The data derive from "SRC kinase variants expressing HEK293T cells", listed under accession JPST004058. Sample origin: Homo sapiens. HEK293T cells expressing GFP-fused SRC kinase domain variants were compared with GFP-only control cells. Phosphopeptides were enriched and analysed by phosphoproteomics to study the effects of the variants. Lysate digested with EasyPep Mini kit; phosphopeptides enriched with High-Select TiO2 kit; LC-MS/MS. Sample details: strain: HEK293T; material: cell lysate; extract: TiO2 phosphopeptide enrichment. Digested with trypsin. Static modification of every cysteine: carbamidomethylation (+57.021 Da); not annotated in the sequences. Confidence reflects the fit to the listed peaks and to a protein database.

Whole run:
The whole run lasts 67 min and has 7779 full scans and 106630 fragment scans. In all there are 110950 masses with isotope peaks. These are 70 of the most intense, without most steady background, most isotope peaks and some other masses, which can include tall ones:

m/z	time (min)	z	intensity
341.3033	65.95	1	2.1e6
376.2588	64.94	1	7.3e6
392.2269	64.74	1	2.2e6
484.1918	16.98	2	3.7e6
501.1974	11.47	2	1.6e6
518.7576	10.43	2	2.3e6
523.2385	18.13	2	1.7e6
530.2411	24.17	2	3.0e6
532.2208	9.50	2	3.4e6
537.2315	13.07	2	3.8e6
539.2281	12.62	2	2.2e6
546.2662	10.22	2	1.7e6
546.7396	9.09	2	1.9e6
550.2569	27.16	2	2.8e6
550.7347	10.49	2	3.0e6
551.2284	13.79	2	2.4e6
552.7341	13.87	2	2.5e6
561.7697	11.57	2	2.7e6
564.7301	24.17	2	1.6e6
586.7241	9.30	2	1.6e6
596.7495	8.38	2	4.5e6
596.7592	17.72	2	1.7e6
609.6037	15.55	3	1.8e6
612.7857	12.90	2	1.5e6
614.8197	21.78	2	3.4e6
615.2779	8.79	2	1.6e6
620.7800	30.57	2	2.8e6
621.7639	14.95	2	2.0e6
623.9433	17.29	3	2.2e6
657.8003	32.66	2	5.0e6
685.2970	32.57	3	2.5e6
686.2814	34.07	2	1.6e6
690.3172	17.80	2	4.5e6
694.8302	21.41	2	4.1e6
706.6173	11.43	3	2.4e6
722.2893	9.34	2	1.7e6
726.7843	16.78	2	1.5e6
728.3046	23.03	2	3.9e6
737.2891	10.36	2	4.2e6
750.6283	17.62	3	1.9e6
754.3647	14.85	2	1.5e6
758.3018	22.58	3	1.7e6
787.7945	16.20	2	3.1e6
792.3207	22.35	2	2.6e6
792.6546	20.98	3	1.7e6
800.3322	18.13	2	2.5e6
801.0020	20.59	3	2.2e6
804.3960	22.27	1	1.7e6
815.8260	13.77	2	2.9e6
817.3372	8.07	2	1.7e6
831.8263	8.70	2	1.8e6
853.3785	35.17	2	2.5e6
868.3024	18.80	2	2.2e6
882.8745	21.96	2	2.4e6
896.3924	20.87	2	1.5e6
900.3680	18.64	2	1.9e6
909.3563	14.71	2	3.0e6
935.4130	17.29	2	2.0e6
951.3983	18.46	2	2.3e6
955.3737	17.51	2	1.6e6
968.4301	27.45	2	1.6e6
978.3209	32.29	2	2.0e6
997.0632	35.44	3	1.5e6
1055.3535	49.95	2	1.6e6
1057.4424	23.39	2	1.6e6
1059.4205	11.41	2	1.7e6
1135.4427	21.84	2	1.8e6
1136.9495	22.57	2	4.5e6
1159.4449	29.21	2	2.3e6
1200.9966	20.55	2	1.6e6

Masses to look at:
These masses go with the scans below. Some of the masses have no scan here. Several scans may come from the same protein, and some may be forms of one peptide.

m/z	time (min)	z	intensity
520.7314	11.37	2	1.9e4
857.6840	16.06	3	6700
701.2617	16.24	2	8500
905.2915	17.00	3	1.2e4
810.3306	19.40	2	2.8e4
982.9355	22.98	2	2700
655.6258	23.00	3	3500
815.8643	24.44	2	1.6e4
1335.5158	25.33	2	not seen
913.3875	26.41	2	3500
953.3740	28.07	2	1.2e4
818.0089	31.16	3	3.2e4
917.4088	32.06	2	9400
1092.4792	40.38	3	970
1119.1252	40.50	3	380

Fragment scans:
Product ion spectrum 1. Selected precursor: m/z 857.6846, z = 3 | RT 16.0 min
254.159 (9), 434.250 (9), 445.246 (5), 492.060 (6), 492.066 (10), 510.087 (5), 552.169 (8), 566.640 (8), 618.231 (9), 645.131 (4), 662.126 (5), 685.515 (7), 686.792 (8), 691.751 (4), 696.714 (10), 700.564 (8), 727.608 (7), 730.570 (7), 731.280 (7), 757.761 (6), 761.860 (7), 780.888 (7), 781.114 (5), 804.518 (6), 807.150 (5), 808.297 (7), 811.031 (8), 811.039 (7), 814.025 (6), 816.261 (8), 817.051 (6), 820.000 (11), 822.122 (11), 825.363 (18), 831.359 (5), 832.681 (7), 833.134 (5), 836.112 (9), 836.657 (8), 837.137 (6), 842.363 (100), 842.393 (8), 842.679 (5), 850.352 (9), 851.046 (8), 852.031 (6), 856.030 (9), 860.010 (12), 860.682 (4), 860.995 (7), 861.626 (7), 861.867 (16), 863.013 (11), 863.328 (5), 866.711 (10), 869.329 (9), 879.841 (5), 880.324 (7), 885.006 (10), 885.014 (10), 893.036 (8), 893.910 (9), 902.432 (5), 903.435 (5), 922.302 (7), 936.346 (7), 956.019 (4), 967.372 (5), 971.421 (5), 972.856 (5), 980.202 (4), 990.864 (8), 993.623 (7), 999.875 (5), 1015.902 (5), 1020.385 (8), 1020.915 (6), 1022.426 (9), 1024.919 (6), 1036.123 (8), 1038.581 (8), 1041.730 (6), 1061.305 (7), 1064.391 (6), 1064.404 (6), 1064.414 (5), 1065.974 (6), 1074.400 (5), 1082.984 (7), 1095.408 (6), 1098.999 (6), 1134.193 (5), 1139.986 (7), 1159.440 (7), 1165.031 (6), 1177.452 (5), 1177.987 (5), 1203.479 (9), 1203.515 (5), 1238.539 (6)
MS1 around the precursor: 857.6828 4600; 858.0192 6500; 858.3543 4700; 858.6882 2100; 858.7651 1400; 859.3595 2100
Top hit: RPPT[Phospho]PEAQS[Phospho]EEERSDEEPEAK - moderate; RPPT[Phospho]PEAQSEEERS[Phospho]DEEPEAK - very low
Too few site-determining ions to place the modification firmly.
Source protein: PAXIP1-associated glutamate-rich protein 1 (PAGR1, Q9BTK6)
Peaks accounted for under the best match:
  434.25 b4-H3PO4
  618.23 b10-H2O^2
  869.33 b14-NH3^2
  254.16 b2
  990.86 b16-H2O^2
  1159.44 y19^2
  1064.40 b17^2
  971.42 y17-H3PO4^2
  863.33 y14-NH3^2
  999.88 b16^2
  1177.45 b19^2
  691.75 b11^2

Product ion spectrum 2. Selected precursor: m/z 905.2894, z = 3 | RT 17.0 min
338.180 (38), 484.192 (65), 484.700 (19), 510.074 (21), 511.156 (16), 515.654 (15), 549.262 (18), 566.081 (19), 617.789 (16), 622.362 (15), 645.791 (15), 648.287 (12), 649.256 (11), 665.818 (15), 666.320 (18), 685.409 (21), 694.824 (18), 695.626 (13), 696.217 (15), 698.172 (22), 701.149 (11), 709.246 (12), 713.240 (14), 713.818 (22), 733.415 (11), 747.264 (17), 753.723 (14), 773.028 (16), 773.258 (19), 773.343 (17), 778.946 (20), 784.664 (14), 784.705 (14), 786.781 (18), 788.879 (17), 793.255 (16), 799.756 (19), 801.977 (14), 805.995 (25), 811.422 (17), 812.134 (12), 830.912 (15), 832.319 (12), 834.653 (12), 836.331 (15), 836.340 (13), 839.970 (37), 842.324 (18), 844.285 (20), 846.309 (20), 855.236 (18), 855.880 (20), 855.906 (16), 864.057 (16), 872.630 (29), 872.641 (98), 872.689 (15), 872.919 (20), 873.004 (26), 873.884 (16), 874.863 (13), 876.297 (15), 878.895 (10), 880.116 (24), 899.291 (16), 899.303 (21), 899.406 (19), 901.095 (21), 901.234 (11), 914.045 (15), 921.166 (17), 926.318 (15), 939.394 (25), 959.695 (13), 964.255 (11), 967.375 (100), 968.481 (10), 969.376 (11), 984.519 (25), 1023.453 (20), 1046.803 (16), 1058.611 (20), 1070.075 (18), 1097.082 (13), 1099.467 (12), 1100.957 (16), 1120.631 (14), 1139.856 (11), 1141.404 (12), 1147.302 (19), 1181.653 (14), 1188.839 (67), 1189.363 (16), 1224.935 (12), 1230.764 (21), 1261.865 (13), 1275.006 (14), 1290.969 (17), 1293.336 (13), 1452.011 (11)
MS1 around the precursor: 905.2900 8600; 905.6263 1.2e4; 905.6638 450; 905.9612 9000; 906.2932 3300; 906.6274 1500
Top hit: unidentified

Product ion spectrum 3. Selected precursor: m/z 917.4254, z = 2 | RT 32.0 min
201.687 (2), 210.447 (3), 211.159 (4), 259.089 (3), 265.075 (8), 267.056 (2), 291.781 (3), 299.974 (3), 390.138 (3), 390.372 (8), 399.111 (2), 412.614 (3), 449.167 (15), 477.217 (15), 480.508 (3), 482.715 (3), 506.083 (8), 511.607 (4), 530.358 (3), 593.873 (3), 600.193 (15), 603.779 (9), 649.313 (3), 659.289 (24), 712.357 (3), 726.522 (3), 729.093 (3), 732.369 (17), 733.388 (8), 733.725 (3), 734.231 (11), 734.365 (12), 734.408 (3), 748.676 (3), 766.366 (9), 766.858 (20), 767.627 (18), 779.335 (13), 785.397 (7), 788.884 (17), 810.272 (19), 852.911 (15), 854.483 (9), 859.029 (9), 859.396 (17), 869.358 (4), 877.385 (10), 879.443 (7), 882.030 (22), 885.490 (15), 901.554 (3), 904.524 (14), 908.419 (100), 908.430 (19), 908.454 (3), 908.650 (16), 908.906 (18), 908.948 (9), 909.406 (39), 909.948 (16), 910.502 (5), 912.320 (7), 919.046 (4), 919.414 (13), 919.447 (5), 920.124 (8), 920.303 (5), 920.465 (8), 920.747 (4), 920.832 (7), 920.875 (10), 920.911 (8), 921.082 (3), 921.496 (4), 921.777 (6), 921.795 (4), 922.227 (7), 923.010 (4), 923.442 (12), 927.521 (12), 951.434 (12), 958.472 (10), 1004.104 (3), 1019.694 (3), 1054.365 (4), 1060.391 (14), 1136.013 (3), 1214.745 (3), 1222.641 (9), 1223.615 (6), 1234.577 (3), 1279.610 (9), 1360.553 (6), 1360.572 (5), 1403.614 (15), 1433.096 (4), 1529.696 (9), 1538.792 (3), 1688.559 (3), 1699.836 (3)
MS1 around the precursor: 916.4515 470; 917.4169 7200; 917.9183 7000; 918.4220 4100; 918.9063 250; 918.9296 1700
Top hit: EELGFRPEYSAS[Phospho]QLK - moderate; EELGFRPEY[Phospho]SASQLK - very low; EELGFRPEYS[Phospho]ASQLK - very low
Too few site-determining ions to place the modification firmly.
Source protein: Poly [ADP-ribose] polymerase 1 (PARP1, P09874)
Peaks accounted for under the best match:
  908.42 precursor-H2O^2
  908.91 precursor-NH3^2
  732.37 b6
  852.91 y14^2
  779.34 b13-NH3^2
  958.47 b8
  1279.61 b11
  259.09 b2

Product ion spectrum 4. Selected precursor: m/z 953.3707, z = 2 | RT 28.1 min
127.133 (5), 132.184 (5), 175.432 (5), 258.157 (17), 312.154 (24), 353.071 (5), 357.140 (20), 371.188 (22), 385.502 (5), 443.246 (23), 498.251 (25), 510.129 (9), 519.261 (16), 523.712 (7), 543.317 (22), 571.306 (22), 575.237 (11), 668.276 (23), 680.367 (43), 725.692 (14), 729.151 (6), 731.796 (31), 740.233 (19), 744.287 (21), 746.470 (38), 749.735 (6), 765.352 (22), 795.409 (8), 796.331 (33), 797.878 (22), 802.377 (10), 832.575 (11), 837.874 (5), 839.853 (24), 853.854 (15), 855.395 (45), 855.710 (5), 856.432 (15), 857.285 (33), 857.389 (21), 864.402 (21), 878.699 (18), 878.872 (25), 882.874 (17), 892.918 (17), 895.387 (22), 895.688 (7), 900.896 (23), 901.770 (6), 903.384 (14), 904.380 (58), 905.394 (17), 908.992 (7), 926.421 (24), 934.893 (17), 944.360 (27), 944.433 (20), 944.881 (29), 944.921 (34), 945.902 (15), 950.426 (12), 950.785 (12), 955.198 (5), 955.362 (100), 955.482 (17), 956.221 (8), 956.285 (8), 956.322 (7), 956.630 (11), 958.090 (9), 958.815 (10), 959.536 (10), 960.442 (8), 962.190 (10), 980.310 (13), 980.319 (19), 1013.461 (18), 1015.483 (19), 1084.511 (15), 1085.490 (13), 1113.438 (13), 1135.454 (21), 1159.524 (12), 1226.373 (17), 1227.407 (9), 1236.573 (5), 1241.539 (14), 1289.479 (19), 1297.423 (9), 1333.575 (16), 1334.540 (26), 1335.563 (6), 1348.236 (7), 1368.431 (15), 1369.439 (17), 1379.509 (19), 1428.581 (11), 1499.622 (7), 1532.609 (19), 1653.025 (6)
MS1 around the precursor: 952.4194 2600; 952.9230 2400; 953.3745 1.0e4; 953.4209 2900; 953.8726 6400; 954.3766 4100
Top hit: TRTS[Phospho]S[Phospho]EASMDAAYLDK - very low; TRT[Phospho]S[Phospho]SEASMDAAYLDK - very low; TRT[Phospho]SS[Phospho]EASMDAAYLDK - very low; T[Phospho]RTS[Phospho]SEASMDAAYLDK - very low
Too few site-determining ions to place the modification firmly.
Source protein: ORC ubiquitin ligase 1 (OBI1, Q5W0B1)
Peaks accounted for under the best match:
  904.38 precursor-H3PO4^2
  680.37 y6
  944.36 precursor-H2O^2
  926.42 y8
  1013.46 y9
  1226.37 b10
  258.16 b2
  1369.44 b12 iso1
  853.85 y15-H3PO4^2
  1368.43 b12
  1084.51 y10
  980.31 b8
  1297.42 b11

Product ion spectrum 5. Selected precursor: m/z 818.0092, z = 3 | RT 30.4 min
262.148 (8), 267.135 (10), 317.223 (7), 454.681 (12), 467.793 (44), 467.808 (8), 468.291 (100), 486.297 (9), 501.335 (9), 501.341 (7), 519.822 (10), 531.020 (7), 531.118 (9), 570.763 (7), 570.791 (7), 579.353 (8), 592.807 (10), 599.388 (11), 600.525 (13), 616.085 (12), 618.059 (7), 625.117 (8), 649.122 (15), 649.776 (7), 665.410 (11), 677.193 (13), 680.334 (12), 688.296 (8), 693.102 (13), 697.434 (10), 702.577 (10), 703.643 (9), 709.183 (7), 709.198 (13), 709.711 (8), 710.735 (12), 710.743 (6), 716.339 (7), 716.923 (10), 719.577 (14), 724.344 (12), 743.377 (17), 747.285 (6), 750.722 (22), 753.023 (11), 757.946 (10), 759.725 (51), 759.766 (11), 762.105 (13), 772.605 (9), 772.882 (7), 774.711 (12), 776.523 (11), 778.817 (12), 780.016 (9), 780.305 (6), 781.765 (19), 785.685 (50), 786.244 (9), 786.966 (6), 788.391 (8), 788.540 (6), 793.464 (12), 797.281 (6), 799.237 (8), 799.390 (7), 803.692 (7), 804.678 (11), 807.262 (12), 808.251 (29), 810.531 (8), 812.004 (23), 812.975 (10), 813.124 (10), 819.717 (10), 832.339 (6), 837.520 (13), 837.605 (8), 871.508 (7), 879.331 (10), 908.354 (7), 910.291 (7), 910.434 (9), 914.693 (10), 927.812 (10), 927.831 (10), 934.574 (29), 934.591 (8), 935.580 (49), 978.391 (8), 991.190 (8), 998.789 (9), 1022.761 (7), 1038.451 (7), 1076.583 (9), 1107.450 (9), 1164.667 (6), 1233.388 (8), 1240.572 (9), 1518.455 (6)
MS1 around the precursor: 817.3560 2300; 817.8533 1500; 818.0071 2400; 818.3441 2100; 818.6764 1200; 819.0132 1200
Top hit: no peptide assigned

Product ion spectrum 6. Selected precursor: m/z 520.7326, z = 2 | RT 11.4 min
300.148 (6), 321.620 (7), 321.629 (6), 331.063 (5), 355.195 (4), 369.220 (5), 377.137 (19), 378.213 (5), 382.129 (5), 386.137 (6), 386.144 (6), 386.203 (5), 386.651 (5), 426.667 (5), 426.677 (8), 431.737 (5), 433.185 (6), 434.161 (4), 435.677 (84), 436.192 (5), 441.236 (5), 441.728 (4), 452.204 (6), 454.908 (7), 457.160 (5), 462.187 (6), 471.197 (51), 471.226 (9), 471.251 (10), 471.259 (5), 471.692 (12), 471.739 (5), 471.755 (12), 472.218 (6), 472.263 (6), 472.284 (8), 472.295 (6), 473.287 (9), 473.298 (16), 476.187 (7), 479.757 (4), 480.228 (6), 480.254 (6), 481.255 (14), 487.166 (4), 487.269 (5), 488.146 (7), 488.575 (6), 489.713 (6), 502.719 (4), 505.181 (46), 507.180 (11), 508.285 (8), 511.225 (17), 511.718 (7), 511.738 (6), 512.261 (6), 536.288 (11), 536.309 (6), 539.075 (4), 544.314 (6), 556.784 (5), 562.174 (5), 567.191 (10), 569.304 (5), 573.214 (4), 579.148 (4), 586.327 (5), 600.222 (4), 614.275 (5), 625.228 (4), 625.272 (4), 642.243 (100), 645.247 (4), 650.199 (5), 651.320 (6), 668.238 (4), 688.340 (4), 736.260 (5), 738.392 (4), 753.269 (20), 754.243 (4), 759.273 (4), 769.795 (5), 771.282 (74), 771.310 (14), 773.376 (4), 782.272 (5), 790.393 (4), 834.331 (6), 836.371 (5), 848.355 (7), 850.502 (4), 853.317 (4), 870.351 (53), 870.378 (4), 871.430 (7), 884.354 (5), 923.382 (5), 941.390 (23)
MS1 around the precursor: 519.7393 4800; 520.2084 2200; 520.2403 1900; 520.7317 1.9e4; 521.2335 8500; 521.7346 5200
Top hit: VAVEHSY[Phospho]R - high
Source protein: Zinc finger protein 574 (ZNF574, Q6ZN55)
Peaks accounted for:
  642.24 y4
  435.68 y6^2
  771.28 y5
  870.35 y6
  471.20 y7^2
  505.18 y3
  941.39 y7
  753.27 y5-H2O
  377.14 y5-H2O^2
  536.29 b5
  508.29 a5
  426.68 y6-H2O^2
  321.62 y4^2
  386.14 y5^2
  462.19 y7-H2O^2
  471.74 precursor-H3PO4^2
  923.38 y7-H2O
  853.32 y6-NH3
  487.17 y3-H2O

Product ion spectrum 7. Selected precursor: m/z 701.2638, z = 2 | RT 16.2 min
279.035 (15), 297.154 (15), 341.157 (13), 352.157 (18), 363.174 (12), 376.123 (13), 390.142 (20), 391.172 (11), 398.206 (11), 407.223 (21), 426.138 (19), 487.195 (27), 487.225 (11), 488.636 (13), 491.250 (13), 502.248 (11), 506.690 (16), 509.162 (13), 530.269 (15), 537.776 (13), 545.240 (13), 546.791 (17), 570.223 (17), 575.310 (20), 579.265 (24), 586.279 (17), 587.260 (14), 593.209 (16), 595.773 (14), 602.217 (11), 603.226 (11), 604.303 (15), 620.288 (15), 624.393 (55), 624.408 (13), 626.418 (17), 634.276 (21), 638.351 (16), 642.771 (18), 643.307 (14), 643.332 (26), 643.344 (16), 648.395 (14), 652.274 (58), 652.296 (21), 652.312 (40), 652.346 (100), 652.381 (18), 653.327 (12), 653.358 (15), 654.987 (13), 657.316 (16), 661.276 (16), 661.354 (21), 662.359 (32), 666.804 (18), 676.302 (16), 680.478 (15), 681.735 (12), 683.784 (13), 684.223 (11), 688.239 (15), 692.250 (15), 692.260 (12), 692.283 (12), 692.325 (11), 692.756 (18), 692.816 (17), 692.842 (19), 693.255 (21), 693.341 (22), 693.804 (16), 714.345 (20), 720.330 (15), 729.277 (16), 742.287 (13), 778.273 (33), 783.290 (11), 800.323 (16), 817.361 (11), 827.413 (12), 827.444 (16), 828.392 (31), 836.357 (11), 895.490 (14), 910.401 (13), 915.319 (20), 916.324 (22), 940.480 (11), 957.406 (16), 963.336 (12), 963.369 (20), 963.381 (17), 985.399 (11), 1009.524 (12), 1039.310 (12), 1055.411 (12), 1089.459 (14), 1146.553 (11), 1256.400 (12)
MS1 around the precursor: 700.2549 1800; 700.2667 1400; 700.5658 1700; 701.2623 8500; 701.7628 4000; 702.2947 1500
Top hit: RDS[Phospho]PTYDPY[Phospho]K - high
Source protein: CLK4-associating serine/arginine rich protein (CLASRP, Q8N2M8)
Peaks accounted for:
  652.27 precursor-H3PO4^2
  487.20 y3
  916.32 b7 iso1
  915.32 b7
  390.14 y2
  963.38 y7
  506.69 b8^2
  692.25 precursor-H2O^2
  341.16 b3-H3PO4
  602.22 y4

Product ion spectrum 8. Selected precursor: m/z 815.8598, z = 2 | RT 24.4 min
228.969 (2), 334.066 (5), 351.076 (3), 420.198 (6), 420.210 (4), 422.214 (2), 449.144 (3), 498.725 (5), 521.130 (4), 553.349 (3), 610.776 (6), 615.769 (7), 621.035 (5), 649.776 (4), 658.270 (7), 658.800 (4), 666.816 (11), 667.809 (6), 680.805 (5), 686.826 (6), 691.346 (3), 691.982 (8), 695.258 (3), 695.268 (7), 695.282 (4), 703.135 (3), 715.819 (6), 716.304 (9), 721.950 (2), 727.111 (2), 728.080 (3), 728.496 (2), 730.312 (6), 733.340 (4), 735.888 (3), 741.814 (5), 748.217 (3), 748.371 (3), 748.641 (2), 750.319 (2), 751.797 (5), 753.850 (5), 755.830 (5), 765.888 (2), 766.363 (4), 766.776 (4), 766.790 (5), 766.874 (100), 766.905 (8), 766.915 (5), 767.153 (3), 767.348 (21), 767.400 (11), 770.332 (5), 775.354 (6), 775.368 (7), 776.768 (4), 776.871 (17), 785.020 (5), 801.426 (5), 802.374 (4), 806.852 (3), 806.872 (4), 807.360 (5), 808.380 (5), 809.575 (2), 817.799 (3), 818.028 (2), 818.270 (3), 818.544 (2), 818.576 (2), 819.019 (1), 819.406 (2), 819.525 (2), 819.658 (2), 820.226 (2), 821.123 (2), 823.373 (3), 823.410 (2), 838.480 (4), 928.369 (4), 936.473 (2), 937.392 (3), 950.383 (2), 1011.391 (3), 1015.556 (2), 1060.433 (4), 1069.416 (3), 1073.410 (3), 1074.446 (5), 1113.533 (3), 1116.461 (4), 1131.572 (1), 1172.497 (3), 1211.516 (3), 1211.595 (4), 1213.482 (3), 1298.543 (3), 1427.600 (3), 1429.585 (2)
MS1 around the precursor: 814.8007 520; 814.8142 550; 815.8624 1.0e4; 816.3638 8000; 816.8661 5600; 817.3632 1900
Top hit: TVLGS[Phospho]RELCDSEGK - high; T[Phospho]VLGSRELCDSEGK - very low
Too few site-determining ions to place the modification firmly.
Source protein: Ataxin-1-like (ATXN1L, P0C7T5)
Peaks accounted for under the best match:
  766.87 precursor-H3PO4^2
  666.82 y12-H3PO4^2
  695.27 y6
  649.78 b11^2
  838.48 b8-H3PO4
  420.21 y4
  937.39 y8
  1427.60 b12
  1298.54 b11
  823.37 b7
  1211.52 b10
  1113.53 b10-H3PO4
  806.85 precursor-H2O^2

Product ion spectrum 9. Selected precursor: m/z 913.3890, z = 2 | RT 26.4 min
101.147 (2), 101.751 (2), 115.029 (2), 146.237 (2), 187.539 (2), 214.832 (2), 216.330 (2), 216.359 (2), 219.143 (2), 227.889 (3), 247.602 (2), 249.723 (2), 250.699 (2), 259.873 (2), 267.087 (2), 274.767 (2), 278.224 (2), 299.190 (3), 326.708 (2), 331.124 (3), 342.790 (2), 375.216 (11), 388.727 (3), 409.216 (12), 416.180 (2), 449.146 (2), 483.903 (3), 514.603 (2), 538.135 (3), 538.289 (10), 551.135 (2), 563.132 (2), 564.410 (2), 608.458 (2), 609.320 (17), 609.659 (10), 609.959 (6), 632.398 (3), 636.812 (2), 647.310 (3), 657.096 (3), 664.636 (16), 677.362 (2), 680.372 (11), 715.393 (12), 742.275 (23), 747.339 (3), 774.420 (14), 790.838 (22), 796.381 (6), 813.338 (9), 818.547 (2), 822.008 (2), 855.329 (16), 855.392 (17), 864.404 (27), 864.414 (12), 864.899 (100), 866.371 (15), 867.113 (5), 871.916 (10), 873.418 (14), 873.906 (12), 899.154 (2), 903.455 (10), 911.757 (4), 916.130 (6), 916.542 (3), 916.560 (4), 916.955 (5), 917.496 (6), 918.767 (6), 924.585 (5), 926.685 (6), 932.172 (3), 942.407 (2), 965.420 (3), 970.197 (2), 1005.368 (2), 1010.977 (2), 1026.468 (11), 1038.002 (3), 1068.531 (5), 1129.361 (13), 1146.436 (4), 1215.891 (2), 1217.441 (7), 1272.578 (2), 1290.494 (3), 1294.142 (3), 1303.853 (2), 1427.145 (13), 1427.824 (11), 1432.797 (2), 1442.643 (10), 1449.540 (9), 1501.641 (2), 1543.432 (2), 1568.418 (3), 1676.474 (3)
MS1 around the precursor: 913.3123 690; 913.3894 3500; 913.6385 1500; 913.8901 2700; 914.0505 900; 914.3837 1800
Top hit: T[Phospho]RTSSEASMDAAYLDK - very low; TRTS[Phospho]SEASMDAAYLDK - very low; TRTSS[Phospho]EASMDAAYLDK - very low; TRT[Phospho]SSEASMDAAYLDK - very low
Too few site-determining ions to place the modification firmly.
Source protein: ORC ubiquitin ligase 1 (OBI1, Q5W0B1), if the peptide is right
Peaks accounted for under the best match:
  864.40 precursor-H3PO4^2
  742.28 b6
  609.32 y5
  680.37 y6
  538.29 y4
  1217.44 b11
  1146.44 b10

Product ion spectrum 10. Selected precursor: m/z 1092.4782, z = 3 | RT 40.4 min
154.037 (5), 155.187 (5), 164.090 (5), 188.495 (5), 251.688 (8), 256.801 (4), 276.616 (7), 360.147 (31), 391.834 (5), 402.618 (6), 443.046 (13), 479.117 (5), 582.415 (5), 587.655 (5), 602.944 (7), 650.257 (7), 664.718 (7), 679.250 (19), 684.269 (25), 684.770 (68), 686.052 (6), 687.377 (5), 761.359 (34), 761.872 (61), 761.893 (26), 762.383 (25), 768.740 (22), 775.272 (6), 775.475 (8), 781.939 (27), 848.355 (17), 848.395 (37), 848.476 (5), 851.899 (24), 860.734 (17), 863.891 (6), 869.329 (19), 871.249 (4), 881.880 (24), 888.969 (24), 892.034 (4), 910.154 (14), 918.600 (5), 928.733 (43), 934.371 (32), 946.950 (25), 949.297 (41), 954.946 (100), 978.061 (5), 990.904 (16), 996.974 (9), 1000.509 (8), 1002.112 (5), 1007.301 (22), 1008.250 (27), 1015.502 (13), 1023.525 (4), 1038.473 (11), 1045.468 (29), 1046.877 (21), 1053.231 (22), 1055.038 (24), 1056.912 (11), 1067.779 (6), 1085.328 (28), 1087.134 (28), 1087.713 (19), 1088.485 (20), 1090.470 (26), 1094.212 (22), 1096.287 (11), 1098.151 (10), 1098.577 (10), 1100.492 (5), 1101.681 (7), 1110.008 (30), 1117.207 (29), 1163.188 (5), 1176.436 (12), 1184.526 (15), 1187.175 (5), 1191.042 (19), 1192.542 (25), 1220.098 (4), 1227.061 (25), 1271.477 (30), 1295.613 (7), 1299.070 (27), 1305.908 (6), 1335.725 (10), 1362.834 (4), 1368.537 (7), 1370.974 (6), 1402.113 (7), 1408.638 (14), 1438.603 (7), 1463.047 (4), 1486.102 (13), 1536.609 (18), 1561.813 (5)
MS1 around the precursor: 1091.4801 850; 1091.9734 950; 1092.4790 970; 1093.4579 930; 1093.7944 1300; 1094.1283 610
Top hit: DIDHETVVEEQIIGENSPPDYSEY[Phospho]MTGK - high
Source protein: Transcriptional repressor protein YY1 (YY1, P25490)
Peaks accounted for:
  954.95 b17^2
  761.36 b13^2
  934.37 y16^2
  1299.07 b23^2
  684.27 y11^2
  679.25 y5
  869.33 y15-NH3^2
  1191.04 b21^2
  1536.61 b26^2
  990.90 y17^2
  1408.64 b12
  1486.10 b25^2
  1038.47 b9
  1100.49 b20-H2O^2

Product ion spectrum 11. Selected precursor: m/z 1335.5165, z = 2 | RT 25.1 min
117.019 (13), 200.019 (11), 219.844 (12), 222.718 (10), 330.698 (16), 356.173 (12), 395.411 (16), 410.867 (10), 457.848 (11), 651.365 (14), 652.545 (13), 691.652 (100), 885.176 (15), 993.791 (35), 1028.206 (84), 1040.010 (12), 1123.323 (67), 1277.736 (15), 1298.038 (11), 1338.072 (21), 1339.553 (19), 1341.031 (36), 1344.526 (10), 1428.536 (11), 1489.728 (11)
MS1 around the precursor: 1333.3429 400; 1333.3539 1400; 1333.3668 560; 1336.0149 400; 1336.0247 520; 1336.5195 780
Top hit: no peptide assigned

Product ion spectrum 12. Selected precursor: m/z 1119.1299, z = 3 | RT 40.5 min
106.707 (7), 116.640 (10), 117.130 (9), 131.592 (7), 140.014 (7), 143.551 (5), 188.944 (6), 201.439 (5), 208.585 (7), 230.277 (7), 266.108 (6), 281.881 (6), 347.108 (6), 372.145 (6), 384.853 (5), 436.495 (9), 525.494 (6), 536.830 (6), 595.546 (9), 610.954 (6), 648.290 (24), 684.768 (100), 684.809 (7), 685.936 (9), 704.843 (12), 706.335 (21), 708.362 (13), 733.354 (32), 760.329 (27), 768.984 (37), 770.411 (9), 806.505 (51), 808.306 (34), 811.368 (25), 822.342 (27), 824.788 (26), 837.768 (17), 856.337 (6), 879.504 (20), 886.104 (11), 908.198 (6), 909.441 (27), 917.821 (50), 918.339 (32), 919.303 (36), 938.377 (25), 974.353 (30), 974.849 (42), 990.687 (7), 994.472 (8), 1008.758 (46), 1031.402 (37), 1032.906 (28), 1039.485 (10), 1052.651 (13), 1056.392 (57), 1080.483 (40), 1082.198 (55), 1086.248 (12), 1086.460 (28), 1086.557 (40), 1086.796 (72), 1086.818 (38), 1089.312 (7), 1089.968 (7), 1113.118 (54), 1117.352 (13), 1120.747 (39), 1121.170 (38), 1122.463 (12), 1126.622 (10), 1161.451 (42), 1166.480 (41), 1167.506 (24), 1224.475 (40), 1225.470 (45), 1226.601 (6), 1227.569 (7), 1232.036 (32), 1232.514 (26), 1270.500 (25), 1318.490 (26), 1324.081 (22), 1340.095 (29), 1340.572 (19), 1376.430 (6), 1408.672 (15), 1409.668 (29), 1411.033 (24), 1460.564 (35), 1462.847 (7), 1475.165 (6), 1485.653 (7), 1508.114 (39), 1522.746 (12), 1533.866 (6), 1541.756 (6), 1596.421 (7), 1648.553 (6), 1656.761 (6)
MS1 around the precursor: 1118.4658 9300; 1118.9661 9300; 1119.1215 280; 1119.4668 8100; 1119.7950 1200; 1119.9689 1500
Top hit: DIDHETVVEEQIIGENSPPDY[Phospho]SEY[Phospho]MTGK - high
Source protein: Transcriptional repressor protein YY1 (YY1, P25490)
Peaks accounted for:
  1086.80 precursor-H3PO4^3 iso1
  1113.12 precursor-H2O^3
  917.82 y15^2
  974.85 y16^2 iso1
  1460.56 b24^2
  808.31 y6
  974.35 y16^2
  1086.46 precursor-H3PO4^3
  909.44 b8
  824.79 y13^2
  648.29 b11^2
  1167.51 b10
  1408.67 b12
  704.84 b12^2
  994.47 b18-H2O^2
  1648.55 y13

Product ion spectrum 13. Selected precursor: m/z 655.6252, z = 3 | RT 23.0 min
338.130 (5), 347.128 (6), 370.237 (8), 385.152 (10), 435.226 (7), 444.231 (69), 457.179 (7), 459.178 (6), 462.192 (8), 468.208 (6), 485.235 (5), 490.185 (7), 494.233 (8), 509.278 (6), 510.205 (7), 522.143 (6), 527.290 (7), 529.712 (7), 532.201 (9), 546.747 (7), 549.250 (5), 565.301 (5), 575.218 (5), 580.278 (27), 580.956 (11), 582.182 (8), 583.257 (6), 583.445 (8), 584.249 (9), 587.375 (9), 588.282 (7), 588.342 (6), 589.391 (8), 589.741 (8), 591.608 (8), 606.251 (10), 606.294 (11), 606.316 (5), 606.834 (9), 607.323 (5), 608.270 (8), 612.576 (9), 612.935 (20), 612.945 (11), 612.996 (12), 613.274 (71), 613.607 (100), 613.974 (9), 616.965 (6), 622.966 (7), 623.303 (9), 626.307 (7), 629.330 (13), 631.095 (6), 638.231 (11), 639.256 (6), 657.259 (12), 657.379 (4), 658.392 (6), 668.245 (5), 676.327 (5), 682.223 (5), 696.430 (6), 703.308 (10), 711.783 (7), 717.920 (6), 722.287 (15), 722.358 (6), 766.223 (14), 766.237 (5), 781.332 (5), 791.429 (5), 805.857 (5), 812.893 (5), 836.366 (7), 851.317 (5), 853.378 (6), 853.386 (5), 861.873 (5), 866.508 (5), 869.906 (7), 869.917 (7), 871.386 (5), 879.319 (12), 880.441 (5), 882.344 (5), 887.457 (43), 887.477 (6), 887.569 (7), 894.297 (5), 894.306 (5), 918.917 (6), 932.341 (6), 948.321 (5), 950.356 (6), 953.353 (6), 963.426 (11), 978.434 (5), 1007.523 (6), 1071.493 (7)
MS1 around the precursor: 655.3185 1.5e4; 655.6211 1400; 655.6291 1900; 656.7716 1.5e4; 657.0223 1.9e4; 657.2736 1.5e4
Top hit: GAPES[Phospho]GEEGLAPDSEVGRK - high
Source protein: Transcriptional repressor RHIT (ZNF205, O95201)
Peaks accounted for:
  444.23 y8^2
  887.46 y8
  612.94 y17^3
  629.33 y12^2
  623.30 precursor-H3PO4^3 iso1
  527.29 y10-H2O^2
  622.97 precursor-H3PO4^3
  869.92 y17-H3PO4^2
  435.23 y8-H2O^2
  918.92 y17^2
  722.36 y14^2
  588.34 y5
  894.30 b9
  805.86 y15^2
  861.87 y16-NH3^2
  657.38 y6-H2O

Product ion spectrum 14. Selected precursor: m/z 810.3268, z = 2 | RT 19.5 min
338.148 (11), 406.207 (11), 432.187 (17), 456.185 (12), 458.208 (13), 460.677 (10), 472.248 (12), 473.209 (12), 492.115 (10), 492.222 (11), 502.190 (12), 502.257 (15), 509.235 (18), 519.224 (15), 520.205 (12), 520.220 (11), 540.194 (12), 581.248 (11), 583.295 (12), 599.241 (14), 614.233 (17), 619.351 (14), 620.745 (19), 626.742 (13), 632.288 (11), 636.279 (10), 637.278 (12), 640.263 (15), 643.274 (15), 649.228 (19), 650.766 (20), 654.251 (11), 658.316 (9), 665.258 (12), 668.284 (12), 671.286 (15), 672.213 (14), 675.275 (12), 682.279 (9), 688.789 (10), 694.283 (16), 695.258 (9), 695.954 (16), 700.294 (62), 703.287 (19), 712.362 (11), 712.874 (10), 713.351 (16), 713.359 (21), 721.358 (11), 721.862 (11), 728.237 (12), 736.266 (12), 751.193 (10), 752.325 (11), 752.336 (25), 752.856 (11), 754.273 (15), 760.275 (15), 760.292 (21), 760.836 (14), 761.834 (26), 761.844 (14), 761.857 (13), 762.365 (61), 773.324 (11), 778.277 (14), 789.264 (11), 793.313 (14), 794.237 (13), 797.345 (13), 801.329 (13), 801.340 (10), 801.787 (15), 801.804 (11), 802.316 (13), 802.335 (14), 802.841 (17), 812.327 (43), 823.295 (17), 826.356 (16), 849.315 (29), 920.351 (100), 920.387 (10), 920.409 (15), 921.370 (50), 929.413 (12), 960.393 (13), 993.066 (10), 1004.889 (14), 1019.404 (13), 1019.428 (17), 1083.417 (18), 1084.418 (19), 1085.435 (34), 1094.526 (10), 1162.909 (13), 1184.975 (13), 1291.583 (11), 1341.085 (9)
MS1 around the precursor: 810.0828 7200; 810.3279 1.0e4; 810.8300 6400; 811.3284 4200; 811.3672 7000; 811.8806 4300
Top hit: GTSQYYPSY[Phospho]SGSSR - high
Source protein: Isoform E47 of Transcription factor E2-alpha (TCF3, P15923-2) (or a close relative)
Peaks accounted for:
  920.35 y8
  700.29 b6
  1084.42 y9 iso1
  1083.42 y9
  823.30 y7
  519.22 b5-H2O
  797.35 b7
  736.27 y6
  520.21 b5-NH3
  406.21 y4
  801.80 precursor-NH3^2
  460.68 y8^2
  682.28 b6-H2O

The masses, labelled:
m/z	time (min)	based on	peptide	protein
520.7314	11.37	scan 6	VAVEHSY[Phospho]R	ZNF574
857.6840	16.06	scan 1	RPPT[Phospho]PEAQS[Phospho]EEERSDEEPEAK (site uncertain)	PAGR1
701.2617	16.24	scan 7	RDS[Phospho]PTYDPY[Phospho]K	CLASRP
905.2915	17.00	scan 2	unknown	-
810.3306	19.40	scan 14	GTSQYYPSY[Phospho]SGSSR	TCF3 (or a close relative)
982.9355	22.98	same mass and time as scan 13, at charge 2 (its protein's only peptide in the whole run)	GAPES[Phospho]GEEGLAPDSEVGRK	ZNF205 (rests on one peptide)
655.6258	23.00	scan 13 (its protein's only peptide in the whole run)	GAPES[Phospho]GEEGLAPDSEVGRK	ZNF205 (rests on one peptide)
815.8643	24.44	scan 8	TVLGS[Phospho]RELCDSEGK (site uncertain)	ATXN1L
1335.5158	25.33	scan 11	unknown	-
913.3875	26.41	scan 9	T[Phospho]RTSSEASMDAAYLDK (only a guess)	OBI1, if the peptide is right
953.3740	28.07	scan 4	TRTS[Phospho]S[Phospho]EASMDAAYLDK (site uncertain)	OBI1
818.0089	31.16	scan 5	unknown	-
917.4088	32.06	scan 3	EELGFRPEYSAS[Phospho]QLK (site uncertain)	PARP1
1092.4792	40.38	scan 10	DIDHETVVEEQIIGENSPPDYSEY[Phospho]MTGK	YY1
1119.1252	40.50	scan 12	DIDHETVVEEQIIGENSPPDY[Phospho]SEY[Phospho]MTGK	YY1